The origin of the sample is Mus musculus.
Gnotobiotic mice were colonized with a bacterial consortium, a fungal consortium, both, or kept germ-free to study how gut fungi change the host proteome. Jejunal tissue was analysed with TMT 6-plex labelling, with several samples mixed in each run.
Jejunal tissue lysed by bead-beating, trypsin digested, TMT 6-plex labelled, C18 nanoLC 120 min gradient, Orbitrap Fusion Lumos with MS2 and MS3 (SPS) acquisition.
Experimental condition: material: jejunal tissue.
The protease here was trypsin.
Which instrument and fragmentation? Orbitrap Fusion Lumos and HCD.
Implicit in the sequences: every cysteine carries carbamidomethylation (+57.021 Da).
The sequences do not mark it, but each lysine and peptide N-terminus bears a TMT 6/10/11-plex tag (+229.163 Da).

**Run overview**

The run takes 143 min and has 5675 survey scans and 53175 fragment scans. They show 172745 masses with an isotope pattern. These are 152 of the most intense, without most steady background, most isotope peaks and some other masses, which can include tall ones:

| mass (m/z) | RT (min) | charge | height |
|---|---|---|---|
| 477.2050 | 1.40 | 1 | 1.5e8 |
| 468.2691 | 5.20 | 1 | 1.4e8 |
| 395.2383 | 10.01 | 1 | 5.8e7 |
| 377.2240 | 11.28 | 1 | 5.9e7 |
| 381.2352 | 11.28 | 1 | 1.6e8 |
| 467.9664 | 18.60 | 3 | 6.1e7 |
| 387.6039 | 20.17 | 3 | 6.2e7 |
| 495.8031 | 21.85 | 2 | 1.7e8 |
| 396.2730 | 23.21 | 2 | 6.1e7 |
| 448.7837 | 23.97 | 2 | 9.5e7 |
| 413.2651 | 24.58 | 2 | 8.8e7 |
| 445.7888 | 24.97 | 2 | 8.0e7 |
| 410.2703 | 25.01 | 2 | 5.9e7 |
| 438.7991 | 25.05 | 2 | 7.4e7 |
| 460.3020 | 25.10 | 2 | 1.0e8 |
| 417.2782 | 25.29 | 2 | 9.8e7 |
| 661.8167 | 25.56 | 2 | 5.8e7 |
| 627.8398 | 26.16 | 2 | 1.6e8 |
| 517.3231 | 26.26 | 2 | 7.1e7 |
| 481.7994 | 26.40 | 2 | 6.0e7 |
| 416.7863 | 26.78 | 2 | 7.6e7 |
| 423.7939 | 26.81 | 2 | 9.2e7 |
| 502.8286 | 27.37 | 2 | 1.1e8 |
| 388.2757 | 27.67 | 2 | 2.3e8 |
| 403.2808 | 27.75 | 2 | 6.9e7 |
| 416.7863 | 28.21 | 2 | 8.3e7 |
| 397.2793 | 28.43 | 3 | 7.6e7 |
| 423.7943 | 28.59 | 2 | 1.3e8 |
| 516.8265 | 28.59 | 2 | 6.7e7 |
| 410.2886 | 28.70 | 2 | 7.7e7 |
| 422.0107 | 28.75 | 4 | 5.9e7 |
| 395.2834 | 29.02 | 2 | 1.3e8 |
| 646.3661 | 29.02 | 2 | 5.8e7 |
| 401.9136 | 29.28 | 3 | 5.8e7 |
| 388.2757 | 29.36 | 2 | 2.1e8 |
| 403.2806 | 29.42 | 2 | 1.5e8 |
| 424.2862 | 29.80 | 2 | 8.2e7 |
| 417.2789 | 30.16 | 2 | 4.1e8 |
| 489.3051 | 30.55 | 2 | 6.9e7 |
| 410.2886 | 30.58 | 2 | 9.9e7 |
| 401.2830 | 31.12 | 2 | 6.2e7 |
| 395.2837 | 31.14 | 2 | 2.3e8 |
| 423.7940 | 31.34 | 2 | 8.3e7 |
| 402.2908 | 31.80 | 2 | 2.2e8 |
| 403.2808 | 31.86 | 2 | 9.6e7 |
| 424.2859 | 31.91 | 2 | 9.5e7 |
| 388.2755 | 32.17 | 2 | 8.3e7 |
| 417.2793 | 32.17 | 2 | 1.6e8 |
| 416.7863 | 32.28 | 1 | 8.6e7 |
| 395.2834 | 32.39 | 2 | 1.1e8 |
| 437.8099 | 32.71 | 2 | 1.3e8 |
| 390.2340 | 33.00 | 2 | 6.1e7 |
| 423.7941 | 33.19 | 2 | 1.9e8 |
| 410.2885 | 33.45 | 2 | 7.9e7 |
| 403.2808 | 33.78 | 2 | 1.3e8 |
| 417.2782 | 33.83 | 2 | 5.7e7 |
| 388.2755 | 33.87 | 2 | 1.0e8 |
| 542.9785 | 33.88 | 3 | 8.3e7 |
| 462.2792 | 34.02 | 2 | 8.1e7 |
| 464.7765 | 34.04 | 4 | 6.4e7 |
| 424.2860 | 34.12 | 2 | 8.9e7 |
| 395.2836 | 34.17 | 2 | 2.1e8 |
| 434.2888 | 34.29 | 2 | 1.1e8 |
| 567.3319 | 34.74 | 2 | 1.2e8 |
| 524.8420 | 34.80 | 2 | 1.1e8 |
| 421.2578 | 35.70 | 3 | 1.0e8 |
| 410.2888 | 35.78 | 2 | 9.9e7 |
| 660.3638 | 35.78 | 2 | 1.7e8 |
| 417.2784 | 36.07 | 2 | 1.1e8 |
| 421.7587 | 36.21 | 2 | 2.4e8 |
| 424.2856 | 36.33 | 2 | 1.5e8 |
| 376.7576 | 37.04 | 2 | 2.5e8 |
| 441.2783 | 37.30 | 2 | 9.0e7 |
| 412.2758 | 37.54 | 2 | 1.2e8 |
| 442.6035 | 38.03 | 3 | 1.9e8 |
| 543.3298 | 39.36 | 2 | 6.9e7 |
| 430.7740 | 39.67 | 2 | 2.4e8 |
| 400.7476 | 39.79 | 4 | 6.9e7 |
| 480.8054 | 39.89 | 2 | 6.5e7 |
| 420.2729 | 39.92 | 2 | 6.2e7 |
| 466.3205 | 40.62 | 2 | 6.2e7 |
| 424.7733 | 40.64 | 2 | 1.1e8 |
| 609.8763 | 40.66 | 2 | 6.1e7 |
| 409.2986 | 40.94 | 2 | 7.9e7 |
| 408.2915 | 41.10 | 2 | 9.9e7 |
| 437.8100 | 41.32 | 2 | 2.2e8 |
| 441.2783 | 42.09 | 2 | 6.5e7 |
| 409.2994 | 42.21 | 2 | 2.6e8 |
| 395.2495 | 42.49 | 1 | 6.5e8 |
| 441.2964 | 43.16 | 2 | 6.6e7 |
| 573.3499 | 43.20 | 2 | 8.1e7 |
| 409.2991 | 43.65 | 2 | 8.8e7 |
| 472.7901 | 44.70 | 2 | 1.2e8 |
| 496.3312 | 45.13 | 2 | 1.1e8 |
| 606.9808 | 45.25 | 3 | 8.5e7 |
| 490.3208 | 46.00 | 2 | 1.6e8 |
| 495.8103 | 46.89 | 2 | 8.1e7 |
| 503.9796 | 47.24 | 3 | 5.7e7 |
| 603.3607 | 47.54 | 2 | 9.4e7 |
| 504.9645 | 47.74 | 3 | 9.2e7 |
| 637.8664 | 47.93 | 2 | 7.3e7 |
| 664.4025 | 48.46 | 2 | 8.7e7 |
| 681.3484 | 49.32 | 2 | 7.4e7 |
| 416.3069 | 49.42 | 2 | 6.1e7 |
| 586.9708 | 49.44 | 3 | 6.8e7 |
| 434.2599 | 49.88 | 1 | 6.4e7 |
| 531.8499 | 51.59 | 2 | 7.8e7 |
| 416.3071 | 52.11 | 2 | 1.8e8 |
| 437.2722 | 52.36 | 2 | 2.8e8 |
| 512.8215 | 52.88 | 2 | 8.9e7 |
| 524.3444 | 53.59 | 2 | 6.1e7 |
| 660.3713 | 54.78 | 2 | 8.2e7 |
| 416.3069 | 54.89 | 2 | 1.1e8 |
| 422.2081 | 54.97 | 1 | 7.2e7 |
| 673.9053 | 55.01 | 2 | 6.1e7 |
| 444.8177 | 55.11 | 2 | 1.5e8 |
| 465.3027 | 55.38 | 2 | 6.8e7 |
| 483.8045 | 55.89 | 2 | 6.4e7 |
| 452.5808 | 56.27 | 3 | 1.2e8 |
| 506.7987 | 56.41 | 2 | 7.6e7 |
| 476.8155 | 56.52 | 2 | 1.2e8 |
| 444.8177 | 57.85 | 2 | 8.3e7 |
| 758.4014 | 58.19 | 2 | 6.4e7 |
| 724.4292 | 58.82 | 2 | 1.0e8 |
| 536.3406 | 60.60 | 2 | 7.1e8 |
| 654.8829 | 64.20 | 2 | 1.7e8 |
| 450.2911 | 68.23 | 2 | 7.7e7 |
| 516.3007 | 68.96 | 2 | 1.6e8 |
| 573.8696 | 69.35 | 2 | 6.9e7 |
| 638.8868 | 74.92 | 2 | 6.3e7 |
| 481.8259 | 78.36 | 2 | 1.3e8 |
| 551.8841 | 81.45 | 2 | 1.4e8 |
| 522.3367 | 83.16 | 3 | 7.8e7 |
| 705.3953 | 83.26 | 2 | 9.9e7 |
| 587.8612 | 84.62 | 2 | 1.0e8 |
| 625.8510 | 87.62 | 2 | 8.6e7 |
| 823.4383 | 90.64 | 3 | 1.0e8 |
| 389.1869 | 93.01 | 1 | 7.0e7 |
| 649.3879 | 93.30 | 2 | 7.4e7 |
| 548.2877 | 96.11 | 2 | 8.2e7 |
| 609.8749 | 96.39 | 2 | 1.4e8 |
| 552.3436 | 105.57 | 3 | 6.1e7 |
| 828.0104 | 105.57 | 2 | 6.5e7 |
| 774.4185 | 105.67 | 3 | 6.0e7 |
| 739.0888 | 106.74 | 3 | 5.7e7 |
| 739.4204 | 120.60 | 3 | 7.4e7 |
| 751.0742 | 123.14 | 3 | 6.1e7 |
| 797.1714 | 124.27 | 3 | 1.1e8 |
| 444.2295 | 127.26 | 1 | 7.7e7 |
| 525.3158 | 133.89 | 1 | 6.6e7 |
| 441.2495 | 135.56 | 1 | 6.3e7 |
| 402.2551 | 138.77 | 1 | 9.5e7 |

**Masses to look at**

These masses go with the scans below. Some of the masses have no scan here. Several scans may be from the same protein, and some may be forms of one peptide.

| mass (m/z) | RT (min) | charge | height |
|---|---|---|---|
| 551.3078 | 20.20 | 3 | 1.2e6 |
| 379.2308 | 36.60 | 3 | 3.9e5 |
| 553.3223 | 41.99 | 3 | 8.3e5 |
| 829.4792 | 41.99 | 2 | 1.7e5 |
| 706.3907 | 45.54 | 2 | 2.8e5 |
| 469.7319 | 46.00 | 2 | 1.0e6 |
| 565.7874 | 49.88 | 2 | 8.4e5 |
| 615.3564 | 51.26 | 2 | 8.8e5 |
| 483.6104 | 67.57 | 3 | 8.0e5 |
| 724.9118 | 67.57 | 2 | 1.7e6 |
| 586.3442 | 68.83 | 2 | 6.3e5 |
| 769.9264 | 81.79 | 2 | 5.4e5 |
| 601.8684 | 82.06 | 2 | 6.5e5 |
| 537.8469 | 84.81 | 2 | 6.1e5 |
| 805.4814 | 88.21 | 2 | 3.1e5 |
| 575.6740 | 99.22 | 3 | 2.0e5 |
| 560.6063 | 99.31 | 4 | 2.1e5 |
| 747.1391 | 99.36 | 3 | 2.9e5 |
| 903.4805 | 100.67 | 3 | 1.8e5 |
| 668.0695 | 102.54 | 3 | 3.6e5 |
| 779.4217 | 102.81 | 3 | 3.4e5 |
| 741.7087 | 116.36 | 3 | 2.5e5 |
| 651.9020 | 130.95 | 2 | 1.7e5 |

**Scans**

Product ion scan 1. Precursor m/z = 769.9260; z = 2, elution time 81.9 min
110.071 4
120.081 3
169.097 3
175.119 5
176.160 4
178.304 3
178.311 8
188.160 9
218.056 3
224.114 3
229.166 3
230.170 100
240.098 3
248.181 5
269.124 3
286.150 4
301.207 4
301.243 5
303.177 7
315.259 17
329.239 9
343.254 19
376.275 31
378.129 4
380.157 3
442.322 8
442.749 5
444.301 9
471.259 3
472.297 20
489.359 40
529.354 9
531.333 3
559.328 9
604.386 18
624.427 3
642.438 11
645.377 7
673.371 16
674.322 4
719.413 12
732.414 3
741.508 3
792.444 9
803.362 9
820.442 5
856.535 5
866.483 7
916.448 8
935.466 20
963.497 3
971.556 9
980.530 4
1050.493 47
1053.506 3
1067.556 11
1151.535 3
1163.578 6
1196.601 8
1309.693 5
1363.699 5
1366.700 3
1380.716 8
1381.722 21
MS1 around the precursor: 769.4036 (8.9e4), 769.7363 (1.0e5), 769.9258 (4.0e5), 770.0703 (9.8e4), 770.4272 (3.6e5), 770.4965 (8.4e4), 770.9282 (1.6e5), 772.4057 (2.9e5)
Top hit: LESNFDDIK
Reliability: near certain
Also possible: none
Marked peaks: 120.081 -> immonium F; 230.170 -> whole tag; 315.259 -> a(1); 343.254 -> b(1); 376.275 -> y(1); 378.129 -> internal FDD; 444.301 -> a(2); 472.297 -> b(2); 489.359 -> y(2); 531.333 -> a(3); 559.328 -> b(3); 604.386 -> y(3); 645.377 -> a(4); 673.371 -> b(4); 719.413 -> y(4); 792.444 -> a(5); 820.442 -> b(5); 866.483 -> y(5); 935.466 -> b(6); 963.497 -> y(6)-NH3; 980.530 -> y(6); 1050.493 -> b(7); 1067.556 -> y(7); 1163.578 -> b(8); 1196.601 -> y(8)

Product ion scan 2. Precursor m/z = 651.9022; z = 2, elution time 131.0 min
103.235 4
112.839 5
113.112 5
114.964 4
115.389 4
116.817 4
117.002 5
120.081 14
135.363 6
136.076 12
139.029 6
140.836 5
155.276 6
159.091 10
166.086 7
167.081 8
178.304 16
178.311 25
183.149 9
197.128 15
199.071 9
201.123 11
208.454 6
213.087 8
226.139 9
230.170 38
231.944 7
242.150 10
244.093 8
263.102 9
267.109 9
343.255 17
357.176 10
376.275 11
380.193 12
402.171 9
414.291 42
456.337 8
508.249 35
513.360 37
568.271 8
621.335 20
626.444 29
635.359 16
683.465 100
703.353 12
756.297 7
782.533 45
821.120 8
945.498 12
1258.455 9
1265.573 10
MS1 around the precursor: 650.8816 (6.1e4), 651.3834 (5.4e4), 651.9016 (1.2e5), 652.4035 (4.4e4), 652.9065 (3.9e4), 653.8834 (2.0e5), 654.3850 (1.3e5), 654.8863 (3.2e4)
Top hit: LAVIGVLQNF
Reliability: near certain
Also possible: none
Marked peaks: 120.081 -> immonium F; 166.086 -> y(1); 230.170 -> whole tag; 263.102 -> y(2)-NH3; 343.255 -> b(1); 414.291 -> b(2); 513.360 -> b(3); 626.444 -> b(4); 683.465 -> b(5); 782.533 -> b(6)

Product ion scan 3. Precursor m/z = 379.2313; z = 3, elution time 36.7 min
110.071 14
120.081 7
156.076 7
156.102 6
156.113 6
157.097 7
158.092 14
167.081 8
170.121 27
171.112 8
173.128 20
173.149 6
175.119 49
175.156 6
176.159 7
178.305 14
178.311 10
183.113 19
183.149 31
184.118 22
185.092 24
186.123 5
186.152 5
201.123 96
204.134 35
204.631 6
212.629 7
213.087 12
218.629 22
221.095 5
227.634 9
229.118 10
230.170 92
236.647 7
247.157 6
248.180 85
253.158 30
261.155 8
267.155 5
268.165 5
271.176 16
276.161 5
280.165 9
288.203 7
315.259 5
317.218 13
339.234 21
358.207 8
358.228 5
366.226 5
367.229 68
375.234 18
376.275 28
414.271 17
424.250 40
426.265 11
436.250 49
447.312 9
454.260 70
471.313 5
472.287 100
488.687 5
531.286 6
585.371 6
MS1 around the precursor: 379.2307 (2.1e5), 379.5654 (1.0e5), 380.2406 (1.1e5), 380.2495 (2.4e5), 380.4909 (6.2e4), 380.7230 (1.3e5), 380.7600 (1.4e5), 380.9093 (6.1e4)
Top hit: HSPLPSIR
Reliability: near certain
Also possible: none
Marked peaks: 110.071 -> immonium H; 157.097 -> internal SP-CO; 158.092 -> y(1)-NH3; 167.081 -> internal SP-H2O; 173.128 -> internal SI-CO; 175.119 -> y(1); 183.113 -> internal SI-H2O; 184.118 -> b(1)++; 185.092 -> internal SP; 201.123 -> internal SI; 218.629 -> b(2)-H2O++; 227.634 -> b(2)++; 230.170 -> whole tag; 236.647 -> y(4)++; 267.155 -> b(3)-H2O++; 271.176 -> y(2)-NH3; 276.161 -> b(3)++; 288.203 -> y(2); 339.234 -> a(1); 358.207 -> y(3)-NH3; 367.229 -> b(1); 375.234 -> y(3); 426.265 -> a(2); 436.250 -> b(2)-H2O; 454.260 -> b(2); 472.287 -> y(4); 585.371 -> y(5)

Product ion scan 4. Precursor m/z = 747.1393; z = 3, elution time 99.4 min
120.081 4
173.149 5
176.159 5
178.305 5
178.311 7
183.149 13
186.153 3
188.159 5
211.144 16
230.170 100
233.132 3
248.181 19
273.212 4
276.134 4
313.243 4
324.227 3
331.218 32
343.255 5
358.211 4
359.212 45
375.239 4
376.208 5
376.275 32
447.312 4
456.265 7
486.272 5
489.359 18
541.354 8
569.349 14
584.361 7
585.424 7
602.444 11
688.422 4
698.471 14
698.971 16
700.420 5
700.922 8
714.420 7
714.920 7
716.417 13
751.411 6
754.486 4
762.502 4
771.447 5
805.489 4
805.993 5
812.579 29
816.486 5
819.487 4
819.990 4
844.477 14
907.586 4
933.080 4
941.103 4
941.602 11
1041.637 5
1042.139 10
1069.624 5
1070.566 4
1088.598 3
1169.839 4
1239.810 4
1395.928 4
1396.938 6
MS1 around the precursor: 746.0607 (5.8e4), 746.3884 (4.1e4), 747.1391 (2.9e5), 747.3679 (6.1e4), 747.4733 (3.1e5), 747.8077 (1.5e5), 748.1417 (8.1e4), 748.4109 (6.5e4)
Top hit: EPIFQPEKPIILK
Reliability: near certain
Also possible: none
Marked peaks: 120.081 -> immonium F; 183.149 -> internal PI-CO; 211.144 -> internal PI; 230.170 -> whole tag; 276.134 -> internal FQ; 324.227 -> internal PII; 331.218 -> a(1); 358.211 -> internal PIF; 359.212 -> b(1); 376.275 -> y(1); 456.265 -> b(2); 486.272 -> internal PIFQ; 489.359 -> y(2); 541.354 -> a(3); 569.349 -> b(3); 584.361 -> internal PEK; 585.424 -> y(6)++; 602.444 -> y(3); 688.422 -> a(4); 698.471 -> y(8)++; 698.971 -> y(8)++ M+1; 714.420 -> b(8)++; 714.920 -> b(8)++ M+1; 716.417 -> b(4); 762.502 -> y(9)++; 812.579 -> y(5); 816.486 -> a(5); 819.487 -> b(10)++; 819.990 -> b(10)++ M+1; 844.477 -> b(5); 907.586 -> internal PEKPII; 941.103 -> y(12)++; 1070.566 -> b(7); 1169.839 -> y(6); 1395.928 -> y(8); 1396.938 -> y(8) M+1

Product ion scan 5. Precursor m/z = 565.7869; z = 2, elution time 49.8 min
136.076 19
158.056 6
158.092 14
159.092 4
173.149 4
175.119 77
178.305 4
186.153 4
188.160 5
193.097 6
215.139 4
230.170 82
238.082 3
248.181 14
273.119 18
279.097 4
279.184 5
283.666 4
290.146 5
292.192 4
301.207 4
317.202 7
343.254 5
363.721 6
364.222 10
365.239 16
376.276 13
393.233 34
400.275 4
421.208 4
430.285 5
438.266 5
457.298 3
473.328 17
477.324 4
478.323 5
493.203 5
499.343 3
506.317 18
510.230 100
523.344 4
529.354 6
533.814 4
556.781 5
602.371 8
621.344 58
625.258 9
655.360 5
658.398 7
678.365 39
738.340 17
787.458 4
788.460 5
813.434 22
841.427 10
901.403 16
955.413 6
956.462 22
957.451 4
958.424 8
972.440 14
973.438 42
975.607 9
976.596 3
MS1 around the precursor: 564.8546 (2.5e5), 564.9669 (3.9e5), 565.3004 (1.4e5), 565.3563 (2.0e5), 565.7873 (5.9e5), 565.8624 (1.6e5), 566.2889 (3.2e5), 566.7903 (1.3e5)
Top hit: YLDGYDR
Reliability: near certain
Also possible: none
Marked peaks: 136.076 -> immonium Y; 158.092 -> y(1)-NH3; 175.119 -> y(1); 230.170 -> whole tag; 273.119 -> y(2)-NH3; 279.097 -> internal YD; 290.146 -> y(2); 365.239 -> a(1); 393.233 -> b(1); 478.323 -> a(2); 493.203 -> y(4)-NH3; 506.317 -> b(2); 510.230 -> y(4); 556.781 -> precursor-H2O++; 621.344 -> b(3); 625.258 -> y(5); 678.365 -> b(4); 738.340 -> y(6); 813.434 -> a(5); 841.427 -> b(5); 956.462 -> b(6)

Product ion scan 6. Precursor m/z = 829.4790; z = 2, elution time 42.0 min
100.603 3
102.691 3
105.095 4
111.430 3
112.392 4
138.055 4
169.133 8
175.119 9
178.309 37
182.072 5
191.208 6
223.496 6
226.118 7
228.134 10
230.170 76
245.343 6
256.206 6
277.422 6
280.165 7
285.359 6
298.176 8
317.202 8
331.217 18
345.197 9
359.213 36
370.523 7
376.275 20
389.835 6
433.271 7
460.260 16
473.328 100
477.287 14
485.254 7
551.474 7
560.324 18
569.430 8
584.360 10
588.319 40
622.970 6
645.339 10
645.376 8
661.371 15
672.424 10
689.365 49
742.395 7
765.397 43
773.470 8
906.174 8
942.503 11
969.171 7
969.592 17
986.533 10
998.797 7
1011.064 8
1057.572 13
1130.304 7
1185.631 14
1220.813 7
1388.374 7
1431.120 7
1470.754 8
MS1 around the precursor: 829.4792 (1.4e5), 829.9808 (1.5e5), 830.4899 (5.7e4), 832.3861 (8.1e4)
Top hit: ETQTPVTAQPK
Reliability: near certain
Also possible: none
Marked peaks: 226.118 -> internal QP; 230.170 -> whole tag; 280.165 -> internal TPV-H2O; 298.176 -> internal TPV; 331.217 -> a(1); 359.213 -> b(1); 376.275 -> y(1); 460.260 -> b(2); 473.328 -> y(2); 560.324 -> a(3); 584.360 -> y(3)-NH3; 588.319 -> b(3); 661.371 -> a(4); 672.424 -> y(4); 689.365 -> b(4); 773.470 -> y(5); 969.592 -> y(7); 986.533 -> b(7); 1057.572 -> b(8); 1185.631 -> b(9)

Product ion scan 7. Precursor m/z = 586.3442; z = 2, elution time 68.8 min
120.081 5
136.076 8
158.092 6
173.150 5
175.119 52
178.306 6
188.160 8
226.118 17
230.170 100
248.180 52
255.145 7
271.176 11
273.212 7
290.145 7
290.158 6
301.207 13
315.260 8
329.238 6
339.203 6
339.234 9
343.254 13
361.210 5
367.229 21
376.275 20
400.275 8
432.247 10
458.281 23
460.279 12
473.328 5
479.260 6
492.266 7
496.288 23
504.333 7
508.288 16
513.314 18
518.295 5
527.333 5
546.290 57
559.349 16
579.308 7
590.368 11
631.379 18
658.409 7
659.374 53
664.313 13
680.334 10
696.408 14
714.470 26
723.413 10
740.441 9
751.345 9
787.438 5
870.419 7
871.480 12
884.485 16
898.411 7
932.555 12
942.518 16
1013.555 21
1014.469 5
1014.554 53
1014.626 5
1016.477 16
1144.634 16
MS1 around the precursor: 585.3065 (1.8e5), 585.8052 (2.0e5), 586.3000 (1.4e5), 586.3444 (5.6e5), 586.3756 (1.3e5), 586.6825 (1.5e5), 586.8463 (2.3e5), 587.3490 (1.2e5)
Top hit: AMNIPQIR
Reliability: near certain
Also possible: none
Marked peaks: 158.092 -> y(1)-NH3; 175.119 -> y(1); 230.170 -> whole tag; 271.176 -> y(2)-NH3; 273.212 -> a(1); 301.207 -> b(1); 339.203 -> internal IPQ; 432.247 -> b(2); 496.288 -> y(4)-NH3; 513.314 -> y(4); 518.295 -> a(3); 546.290 -> b(3); 631.379 -> a(4); 659.374 -> b(4); 723.413 -> y(6)-NH3; 740.441 -> y(6); 871.480 -> y(7); 884.485 -> b(6)

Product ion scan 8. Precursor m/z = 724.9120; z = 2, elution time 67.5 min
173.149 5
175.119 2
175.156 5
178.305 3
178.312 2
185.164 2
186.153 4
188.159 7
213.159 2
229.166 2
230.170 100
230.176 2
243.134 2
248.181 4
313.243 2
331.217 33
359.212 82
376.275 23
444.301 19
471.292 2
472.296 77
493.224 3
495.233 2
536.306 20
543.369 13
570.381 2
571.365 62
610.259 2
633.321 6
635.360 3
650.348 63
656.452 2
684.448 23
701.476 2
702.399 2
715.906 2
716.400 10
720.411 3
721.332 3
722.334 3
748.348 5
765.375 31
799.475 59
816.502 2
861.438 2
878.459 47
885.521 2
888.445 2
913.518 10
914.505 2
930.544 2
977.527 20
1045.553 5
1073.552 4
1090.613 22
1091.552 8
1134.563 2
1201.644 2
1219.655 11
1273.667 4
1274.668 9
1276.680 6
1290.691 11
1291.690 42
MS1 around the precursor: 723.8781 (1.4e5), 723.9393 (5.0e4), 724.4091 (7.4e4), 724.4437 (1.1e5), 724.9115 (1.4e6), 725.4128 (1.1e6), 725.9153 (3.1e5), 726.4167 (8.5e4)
Top hit: ELVLDNCK
Reliability: near certain
Also possible: none
Marked peaks: 185.164 -> internal LV-CO; 213.159 -> internal LV; 230.170 -> whole tag; 331.217 -> a(1); 359.212 -> b(1); 376.275 -> y(1); 444.301 -> a(2); 472.296 -> b(2); 536.306 -> y(2); 543.369 -> a(3); 571.365 -> b(3); 633.321 -> y(3)-NH3; 650.348 -> y(3); 656.452 -> a(4); 684.448 -> b(4); 715.906 -> precursor-H2O++; 716.400 -> precursor-NH3++; 748.348 -> y(4)-NH3; 765.375 -> y(4); 799.475 -> b(5); 861.438 -> y(5)-NH3; 878.459 -> y(5); 885.521 -> a(6); 913.518 -> b(6); 977.527 -> y(6); 1045.553 -> a(7); 1073.552 -> b(7); 1090.613 -> y(7)

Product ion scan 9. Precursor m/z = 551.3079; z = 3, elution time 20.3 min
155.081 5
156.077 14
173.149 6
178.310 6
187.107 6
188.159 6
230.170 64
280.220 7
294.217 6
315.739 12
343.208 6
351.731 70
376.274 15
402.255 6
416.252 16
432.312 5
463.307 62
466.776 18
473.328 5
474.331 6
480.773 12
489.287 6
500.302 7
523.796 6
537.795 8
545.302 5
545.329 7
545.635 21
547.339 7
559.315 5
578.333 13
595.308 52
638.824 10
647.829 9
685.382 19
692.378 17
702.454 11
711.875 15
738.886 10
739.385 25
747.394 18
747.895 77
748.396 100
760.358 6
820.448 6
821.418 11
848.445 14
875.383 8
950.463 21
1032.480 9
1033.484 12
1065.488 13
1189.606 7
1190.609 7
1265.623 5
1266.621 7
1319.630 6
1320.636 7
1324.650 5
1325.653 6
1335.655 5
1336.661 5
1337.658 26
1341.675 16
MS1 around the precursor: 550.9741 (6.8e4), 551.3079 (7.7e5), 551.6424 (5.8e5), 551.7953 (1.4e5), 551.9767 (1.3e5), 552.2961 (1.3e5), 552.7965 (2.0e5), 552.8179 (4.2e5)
Top hit: KDEENDSK
Reliability: near certain
Also possible: none
Marked peaks: 230.170 -> whole tag; 294.217 -> b(1)++; 351.731 -> b(2)++; 376.274 -> y(1); 416.252 -> b(3)++; 463.307 -> y(2); 480.773 -> b(4)++; 537.795 -> b(5)++; 545.302 -> precursor-H2O+++; 545.635 -> precursor-NH3+++; 578.333 -> y(3); 595.308 -> b(6)++; 638.824 -> b(7)++; 692.378 -> y(4); 702.454 -> b(2); 821.418 -> y(5); 950.463 -> y(6); 1065.488 -> y(7); 1189.606 -> b(6); 1190.609 -> b(6) M+1

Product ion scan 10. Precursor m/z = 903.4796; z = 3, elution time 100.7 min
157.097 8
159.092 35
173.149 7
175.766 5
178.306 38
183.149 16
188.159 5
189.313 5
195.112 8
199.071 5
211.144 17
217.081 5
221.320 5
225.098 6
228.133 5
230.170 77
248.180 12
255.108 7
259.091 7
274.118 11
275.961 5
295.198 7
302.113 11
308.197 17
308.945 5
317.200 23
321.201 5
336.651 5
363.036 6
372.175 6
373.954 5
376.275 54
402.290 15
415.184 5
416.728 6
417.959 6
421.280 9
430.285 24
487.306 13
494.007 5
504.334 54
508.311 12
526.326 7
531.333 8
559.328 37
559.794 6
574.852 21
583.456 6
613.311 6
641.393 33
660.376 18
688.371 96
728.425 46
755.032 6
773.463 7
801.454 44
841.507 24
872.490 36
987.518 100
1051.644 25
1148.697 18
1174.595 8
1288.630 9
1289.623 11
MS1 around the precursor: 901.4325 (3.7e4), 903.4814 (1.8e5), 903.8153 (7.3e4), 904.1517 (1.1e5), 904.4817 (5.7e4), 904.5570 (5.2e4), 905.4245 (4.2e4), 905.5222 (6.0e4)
Top hit: SIEELADWDGQSPPIISHQK
Reliability: near certain
Also possible: none
Marked peaks: 159.092 -> immonium W; 183.149 -> internal PI-CO; 195.112 -> internal PP; 211.144 -> internal PI; 225.098 -> internal SH; 230.170 -> whole tag; 259.091 -> internal EE; 274.118 -> internal DW-CO; 302.113 -> internal DW; 308.197 -> internal PPI; 317.200 -> b(1); 321.201 -> y(3)++; 372.175 -> internal IEE; 376.275 -> y(1); 402.290 -> a(2); 421.280 -> internal PPII; 430.285 -> b(2); 487.306 -> y(2)-NH3; 504.334 -> y(2); 508.311 -> internal PPIIS; 526.326 -> y(7)++; 531.333 -> a(3); 559.328 -> b(3); 574.852 -> y(8)++; 641.393 -> y(3); 660.376 -> a(4); 688.371 -> b(4); 728.425 -> y(4); 773.463 -> a(5); 801.454 -> b(5); 841.507 -> y(5); 872.490 -> b(6); 987.518 -> b(7); 1051.644 -> y(7); 1148.697 -> y(8); 1288.630 -> b(9); 1289.623 -> b(9) M+1

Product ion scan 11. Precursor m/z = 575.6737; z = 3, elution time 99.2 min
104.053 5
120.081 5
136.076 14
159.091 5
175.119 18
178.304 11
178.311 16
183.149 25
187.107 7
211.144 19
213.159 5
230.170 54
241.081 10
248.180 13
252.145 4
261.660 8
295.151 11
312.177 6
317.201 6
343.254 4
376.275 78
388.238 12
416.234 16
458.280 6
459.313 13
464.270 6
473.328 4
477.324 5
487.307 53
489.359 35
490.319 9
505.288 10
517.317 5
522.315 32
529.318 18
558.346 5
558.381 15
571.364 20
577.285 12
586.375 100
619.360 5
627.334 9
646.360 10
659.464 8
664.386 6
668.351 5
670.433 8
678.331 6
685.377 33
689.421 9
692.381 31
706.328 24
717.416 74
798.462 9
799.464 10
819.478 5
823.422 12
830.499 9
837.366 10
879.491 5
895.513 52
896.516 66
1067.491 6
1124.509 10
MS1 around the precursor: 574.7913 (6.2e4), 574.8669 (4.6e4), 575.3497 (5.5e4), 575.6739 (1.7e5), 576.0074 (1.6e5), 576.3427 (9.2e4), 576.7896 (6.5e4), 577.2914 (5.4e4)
Top hit: GTVVMIPIYPLHR
Reliability: near certain
Also possible: none
Marked peaks: 104.053 -> immonium M; 136.076 -> immonium Y; 175.119 -> y(1); 183.149 -> internal IP-CO; 211.144 -> internal IP; 230.170 -> whole tag; 261.660 -> y(4)++; 295.151 -> y(2)-NH3; 312.177 -> y(2); 388.238 -> b(2); 459.313 -> a(3); 487.307 -> b(3); 505.288 -> y(4)-NH3; 522.315 -> y(4); 558.381 -> a(4); 586.375 -> b(4); 668.351 -> y(5)-NH3; 685.377 -> y(5); 689.421 -> a(5); 717.416 -> b(5); 798.462 -> y(6); 830.499 -> b(6); 895.513 -> y(7)

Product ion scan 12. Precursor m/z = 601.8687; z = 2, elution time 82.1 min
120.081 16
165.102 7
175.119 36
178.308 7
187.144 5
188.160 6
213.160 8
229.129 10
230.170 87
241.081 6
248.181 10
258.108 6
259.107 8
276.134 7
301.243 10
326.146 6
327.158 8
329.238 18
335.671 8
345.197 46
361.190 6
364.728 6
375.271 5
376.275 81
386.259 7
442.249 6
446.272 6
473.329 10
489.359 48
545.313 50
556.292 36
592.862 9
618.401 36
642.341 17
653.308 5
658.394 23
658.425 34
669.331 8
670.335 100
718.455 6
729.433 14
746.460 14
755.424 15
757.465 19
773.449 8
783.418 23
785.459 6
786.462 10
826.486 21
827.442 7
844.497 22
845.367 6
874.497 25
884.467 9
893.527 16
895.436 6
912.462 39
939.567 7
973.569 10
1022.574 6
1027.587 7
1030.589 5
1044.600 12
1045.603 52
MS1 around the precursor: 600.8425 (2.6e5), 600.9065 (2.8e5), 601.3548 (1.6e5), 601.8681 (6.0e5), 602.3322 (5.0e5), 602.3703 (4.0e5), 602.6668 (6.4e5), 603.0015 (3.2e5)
Top hit: VTDIVSIAR
Reliability: near certain
Also possible: none
Marked peaks: 175.119 -> y(1); 229.129 -> y(2)-NH3; 230.170 -> whole tag; 301.243 -> a(1); 329.238 -> b(1); 446.272 -> y(4); 545.313 -> b(3); 592.862 -> precursor-H2O++; 658.394 -> b(4); 658.425 -> y(6); 757.465 -> b(5); 773.449 -> y(7); 826.486 -> b(6)-H2O; 844.497 -> b(6); 874.497 -> y(8); 939.567 -> b(7)-H2O

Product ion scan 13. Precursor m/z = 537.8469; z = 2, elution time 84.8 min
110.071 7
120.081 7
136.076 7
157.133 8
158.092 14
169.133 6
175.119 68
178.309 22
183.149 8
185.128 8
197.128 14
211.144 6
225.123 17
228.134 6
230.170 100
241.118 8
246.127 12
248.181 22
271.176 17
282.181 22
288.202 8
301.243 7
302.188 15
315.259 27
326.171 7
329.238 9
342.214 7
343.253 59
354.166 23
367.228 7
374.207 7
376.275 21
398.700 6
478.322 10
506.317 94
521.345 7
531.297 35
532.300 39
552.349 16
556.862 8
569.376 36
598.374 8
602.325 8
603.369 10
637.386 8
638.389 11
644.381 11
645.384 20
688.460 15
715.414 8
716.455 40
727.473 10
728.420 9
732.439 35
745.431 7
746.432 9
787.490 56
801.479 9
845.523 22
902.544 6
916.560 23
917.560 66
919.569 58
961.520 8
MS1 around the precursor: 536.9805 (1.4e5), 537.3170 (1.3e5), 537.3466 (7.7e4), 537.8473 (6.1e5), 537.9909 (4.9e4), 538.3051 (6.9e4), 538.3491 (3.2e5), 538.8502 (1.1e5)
Top hit: LYPIAIR
Reliability: very likely
Also possible: none
Marked peaks: 136.076 -> immonium Y; 158.092 -> y(1)-NH3; 175.119 -> y(1); 230.170 -> whole tag; 271.176 -> y(2)-NH3; 282.181 -> internal PIA; 288.202 -> y(2); 315.259 -> a(1); 342.214 -> y(3)-NH3; 343.253 -> b(1); 374.207 -> internal YPI; 478.322 -> a(2); 506.317 -> b(2); 552.349 -> y(5)-NH3; 569.376 -> y(5); 603.369 -> b(3); 688.460 -> a(4); 715.414 -> y(6)-NH3; 716.455 -> b(4); 732.439 -> y(6); 787.490 -> b(5)

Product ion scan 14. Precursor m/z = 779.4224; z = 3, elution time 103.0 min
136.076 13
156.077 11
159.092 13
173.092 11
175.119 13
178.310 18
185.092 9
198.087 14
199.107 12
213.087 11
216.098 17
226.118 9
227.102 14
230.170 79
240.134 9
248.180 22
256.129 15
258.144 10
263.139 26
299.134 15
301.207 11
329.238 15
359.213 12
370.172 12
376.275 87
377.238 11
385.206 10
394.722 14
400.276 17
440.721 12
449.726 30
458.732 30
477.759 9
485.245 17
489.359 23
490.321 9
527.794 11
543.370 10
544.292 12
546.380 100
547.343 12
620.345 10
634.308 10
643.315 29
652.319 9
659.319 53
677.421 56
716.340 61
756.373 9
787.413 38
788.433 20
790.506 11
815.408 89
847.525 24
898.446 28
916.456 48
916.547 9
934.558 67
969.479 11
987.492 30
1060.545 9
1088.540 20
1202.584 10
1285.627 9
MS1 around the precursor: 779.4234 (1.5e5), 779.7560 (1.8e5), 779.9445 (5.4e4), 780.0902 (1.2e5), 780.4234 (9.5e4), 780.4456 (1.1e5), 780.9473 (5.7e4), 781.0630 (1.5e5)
Top hit: EGGADGVTATNTVSGLMGLK
Reliability: near certain
Also possible: none
Marked peaks: 173.092 -> internal TA; 198.087 -> internal TN-H2O; 216.098 -> internal TN; 230.170 -> whole tag; 240.134 -> internal GVT-H2O; 258.144 -> internal GVT; 359.213 -> b(1); 376.275 -> y(1); 489.359 -> y(2); 544.292 -> b(4); 546.380 -> y(3); 659.319 -> b(5); 677.421 -> y(4); 716.340 -> b(6); 787.413 -> a(7); 790.506 -> y(5); 815.408 -> b(7); 847.525 -> y(6); 898.446 -> b(8)-H2O; 916.456 -> b(8); 916.547 -> y(7)-H2O; 934.558 -> y(7); 969.479 -> b(9)-H2O; 987.492 -> b(9); 1060.545 -> a(10); 1088.540 -> b(10); 1202.584 -> b(11); 1285.627 -> b(12)-H2O

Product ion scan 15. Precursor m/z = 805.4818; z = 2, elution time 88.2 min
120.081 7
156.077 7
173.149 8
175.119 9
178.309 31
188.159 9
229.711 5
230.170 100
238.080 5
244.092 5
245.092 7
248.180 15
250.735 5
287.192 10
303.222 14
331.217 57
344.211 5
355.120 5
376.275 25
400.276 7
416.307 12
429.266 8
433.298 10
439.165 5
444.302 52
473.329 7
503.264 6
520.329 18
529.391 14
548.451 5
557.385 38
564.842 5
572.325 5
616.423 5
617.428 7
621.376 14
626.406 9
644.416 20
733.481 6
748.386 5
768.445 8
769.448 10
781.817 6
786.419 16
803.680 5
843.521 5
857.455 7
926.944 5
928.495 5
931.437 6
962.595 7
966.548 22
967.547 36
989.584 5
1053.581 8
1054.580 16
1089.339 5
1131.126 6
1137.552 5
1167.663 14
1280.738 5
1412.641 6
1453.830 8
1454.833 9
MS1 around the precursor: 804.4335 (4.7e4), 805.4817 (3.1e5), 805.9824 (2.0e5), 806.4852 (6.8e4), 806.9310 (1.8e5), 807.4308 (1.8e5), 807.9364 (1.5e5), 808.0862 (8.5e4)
Top hit: TLLSPTFTSGK
Reliability: near certain
Also possible: none
Marked peaks: 120.081 -> immonium F; 230.170 -> whole tag; 303.222 -> a(1); 331.217 -> b(1); 376.275 -> y(1); 416.307 -> a(2); 433.298 -> y(2); 444.302 -> b(2); 520.329 -> y(3); 529.391 -> a(3); 557.385 -> b(3); 616.423 -> a(4); 621.376 -> y(4); 626.406 -> b(4)-H2O; 644.416 -> b(4); 768.445 -> y(5); 966.548 -> y(7); 989.584 -> b(7); 1053.581 -> y(8)

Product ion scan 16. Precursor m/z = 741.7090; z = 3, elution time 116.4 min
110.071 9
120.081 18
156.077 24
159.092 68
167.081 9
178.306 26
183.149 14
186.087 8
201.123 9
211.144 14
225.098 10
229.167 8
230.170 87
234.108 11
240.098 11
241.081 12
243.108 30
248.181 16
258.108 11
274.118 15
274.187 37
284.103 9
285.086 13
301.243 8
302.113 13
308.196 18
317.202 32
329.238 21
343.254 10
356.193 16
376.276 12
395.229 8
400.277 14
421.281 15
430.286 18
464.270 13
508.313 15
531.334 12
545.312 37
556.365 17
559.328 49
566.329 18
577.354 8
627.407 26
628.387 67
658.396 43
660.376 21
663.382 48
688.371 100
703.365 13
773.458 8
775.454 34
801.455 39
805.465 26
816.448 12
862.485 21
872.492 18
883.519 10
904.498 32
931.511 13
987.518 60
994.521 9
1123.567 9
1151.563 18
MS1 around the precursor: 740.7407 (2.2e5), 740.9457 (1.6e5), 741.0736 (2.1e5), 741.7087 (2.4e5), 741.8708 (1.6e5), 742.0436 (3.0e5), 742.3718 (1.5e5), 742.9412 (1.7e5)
Relative to scan 10, this peptide measures about 485.31 Da lighter. The peaks in common include scan 10's b(1), b(2), b(3), b(4), b(5), b(6) and b(7). Moved by the same mass: that scan's y(3) to 156.077 (y(1) here), y(4) to 243.108 (y(2) here), y(5) to 356.193 (y(3) here), y(7) to 566.329 (y(5) here), y(8) to 663.382 (y(6) here).
Top hit: SIEELADWDGQSPPIISH
Reliability: near certain
Also possible: none
Marked peaks: 110.071 -> immonium H; 156.077 -> y(1); 159.092 -> immonium W; 225.098 -> y(2)-H2O; 230.170 -> whole tag; 243.108 -> y(2); 308.196 -> internal PPI; 317.202 -> b(1); 356.193 -> y(3); 395.229 -> internal SPPI; 421.281 -> internal PPII; 430.286 -> b(2); 508.313 -> internal PPIIS; 531.334 -> a(3); 559.328 -> b(3); 566.329 -> y(5); 660.376 -> a(4); 663.382 -> y(6); 688.371 -> b(4); 773.458 -> a(5); 801.455 -> b(5); 872.492 -> b(6); 987.518 -> b(7)

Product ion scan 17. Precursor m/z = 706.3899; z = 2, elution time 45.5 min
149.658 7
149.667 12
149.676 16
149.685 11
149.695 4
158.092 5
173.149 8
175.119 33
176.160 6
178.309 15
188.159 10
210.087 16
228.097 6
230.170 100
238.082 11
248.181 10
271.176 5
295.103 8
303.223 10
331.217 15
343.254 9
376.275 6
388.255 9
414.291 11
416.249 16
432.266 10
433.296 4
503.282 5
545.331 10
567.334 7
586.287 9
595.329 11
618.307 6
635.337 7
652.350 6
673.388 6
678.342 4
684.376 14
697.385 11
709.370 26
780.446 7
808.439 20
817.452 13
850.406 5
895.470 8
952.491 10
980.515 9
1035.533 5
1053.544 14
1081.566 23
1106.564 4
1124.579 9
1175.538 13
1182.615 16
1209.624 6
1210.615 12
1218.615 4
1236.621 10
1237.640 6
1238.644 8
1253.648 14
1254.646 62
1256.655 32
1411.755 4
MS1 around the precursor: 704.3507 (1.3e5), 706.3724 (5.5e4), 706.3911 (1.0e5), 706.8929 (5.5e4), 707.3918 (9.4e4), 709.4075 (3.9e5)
Top hit: TTYGGVSGTAIR
Reliability: near certain
Also possible: none
Marked peaks: 158.092 -> y(1)-NH3; 175.119 -> y(1); 230.170 -> whole tag; 271.176 -> y(2)-NH3; 303.223 -> a(1); 331.217 -> b(1); 432.266 -> b(2); 567.334 -> a(3); 595.329 -> b(3); 652.350 -> b(4); 697.385 -> precursor-H2O++; 709.370 -> b(5); 780.446 -> a(6); 808.439 -> b(6); 817.452 -> y(9); 895.470 -> b(7); 952.491 -> b(8); 980.515 -> y(10); 1035.533 -> b(9)-H2O; 1053.544 -> b(9); 1081.566 -> y(11); 1106.564 -> b(10)-H2O; 1124.579 -> b(10)

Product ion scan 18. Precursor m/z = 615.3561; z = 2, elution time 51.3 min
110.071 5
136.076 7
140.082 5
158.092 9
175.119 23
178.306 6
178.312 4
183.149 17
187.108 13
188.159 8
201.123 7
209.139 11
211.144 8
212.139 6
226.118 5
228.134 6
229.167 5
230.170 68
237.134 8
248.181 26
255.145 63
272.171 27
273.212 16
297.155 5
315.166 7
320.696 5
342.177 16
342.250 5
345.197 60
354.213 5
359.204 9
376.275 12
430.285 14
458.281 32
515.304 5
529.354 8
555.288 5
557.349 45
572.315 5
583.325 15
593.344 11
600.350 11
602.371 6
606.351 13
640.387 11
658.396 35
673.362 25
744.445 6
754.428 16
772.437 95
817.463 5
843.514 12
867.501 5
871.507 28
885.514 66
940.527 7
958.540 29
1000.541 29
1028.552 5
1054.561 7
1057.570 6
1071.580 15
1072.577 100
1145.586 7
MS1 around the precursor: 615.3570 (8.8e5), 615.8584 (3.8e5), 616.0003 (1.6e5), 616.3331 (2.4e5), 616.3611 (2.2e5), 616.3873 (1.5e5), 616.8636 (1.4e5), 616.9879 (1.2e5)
Top hit: DIVTNVSPR
Reliability: near certain
Also possible: none
Marked peaks: 158.092 -> y(1)-NH3; 175.119 -> y(1); 187.108 -> internal VS; 201.123 -> internal VT; 230.170 -> whole tag; 255.145 -> y(2)-NH3; 272.171 -> y(2); 297.155 -> internal VTN-H2O; 315.166 -> internal VTN; 342.177 -> y(3)-NH3; 345.197 -> b(1); 359.204 -> y(3); 430.285 -> a(2); 458.281 -> b(2); 529.354 -> a(3); 555.288 -> y(5)-NH3; 557.349 -> b(3); 572.315 -> y(5); 606.351 -> precursor-H2O++; 640.387 -> b(4)-H2O; 658.396 -> b(4); 673.362 -> y(6); 744.445 -> a(5); 754.428 -> b(5)-H2O; 772.437 -> b(5); 843.514 -> a(6); 867.501 -> y(8)-H2O; 871.507 -> b(6); 885.514 -> y(8); 940.527 -> b(7)-H2O; 958.540 -> b(7)

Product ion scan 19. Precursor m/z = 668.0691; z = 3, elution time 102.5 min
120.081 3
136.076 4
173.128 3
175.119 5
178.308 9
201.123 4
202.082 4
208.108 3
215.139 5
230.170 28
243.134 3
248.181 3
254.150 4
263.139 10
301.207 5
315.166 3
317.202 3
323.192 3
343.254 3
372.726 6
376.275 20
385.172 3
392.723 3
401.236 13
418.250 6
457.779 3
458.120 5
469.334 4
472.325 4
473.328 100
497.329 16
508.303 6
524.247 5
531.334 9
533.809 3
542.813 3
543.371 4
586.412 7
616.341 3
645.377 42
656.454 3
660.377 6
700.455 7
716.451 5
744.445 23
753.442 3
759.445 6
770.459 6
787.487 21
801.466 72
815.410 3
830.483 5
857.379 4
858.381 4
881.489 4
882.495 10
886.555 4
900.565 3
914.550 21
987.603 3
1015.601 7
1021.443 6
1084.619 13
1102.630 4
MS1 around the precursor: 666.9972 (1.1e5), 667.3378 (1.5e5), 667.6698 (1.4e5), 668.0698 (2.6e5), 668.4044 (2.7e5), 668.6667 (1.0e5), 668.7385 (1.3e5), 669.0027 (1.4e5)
Top hit: STINVGLTSISNLPK
Reliability: near certain
Also possible: none
Marked peaks: 173.128 -> internal SI-CO; 201.123 -> internal SI; 202.082 -> internal SN; 215.139 -> internal TI; 230.170 -> whole tag; 315.166 -> internal ISN; 317.202 -> b(1); 376.275 -> y(1); 418.250 -> b(2); 473.328 -> y(2); 531.334 -> b(3); 586.412 -> y(3); 645.377 -> b(4); 700.455 -> y(4); 716.451 -> a(5); 744.445 -> b(5); 770.459 -> y(5)-NH3; 787.487 -> y(5); 801.466 -> b(6); 886.555 -> a(7); 900.565 -> y(6); 914.550 -> b(7); 987.603 -> y(7); 1015.601 -> b(8); 1084.619 -> b(9)-H2O; 1102.630 -> b(9)

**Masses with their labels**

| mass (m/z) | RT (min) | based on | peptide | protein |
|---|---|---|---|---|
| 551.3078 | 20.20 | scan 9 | KDEENDSK | Dync1i2 |
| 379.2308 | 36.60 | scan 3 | HSPLPSIR | Dpyd |
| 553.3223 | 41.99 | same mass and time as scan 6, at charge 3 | ETQTPVTAQPK | Dync1i2 |
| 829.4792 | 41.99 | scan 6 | ETQTPVTAQPK | Dync1i2 |
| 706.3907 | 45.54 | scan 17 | TTYGGVSGTAIR | Dpyd |
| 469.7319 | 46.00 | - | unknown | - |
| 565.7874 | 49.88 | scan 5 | YLDGYDR | Anp32a (or a close relative) |
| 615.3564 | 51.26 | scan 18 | DIVTNVSPR | Dpyd |
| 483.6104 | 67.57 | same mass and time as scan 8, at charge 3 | ELVLDNCK | Anp32a (or a close relative) |
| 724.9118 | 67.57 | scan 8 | ELVLDNCK | Anp32a (or a close relative) |
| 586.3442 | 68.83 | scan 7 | AMNIPQIR | Dpyd |
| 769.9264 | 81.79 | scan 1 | LESNFDDIK | Dpyd |
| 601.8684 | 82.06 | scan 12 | VTDIVSIAR | Dpyd |
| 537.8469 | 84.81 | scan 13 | LYPIAIR | Cyp3a25 (or a close relative) |
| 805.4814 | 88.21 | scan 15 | TLLSPTFTSGK | Cyp3a25 |
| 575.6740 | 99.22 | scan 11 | GTVVMIPIYPLHR | Cyp3a25 |
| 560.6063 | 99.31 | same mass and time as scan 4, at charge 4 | EPIFQPEKPIILK | Cyp3a25 |
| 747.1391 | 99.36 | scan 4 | EPIFQPEKPIILK | Cyp3a25 |
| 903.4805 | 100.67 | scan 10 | SIEELADWDGQSPPIISHQK | Dpyd |
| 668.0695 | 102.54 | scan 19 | STINVGLTSISNLPK | Anp32a |
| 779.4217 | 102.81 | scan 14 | EGGADGVTATNTVSGLMGLK | Dpyd |
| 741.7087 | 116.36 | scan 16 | SIEELADWDGQSPPIISH | Dpyd |
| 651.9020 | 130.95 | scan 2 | LAVIGVLQNF | Cyp3a25 |

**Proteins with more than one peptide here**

- Scans 1, 3, 7, 10, 12, 14, 16, 17 and 18: 9 peptides of Dihydropyrimidine dehydrogenase [NADP(+)] (Dpyd, Q8CHR6). These scans cover residues 55-63, 165-172, 325-332, 581-589, 714-722, 726-745, 760-771 and 842-861 of its 1025 residues.
- Scans 2, 4, 11, 13 and 15: 5 peptides of Cytochrome P450 3A25 (Cyp3a25, O09158). These scans cover residues 131-141, 366-372, 391-403, 454-463 and 480-492 of its 503 residues. 1 of the peptides could also come from a close relative.
- Scans 5, 8 and 19: 3 peptides of Acidic leucine-rich nuclear phosphoprotein 32 family member A (Anp32a, O35381). These scans cover residues 21-28, 48-62 and 144-150 of its 247 residues. 2 of the peptides could also come from a close relative.
- Scans 6 and 9: 2 peptides of Cytoplasmic dynein 1 intermediate chain 2 (Dync1i2, O88487). These scans cover residues 133-143 and 169-176 of its 612 residues.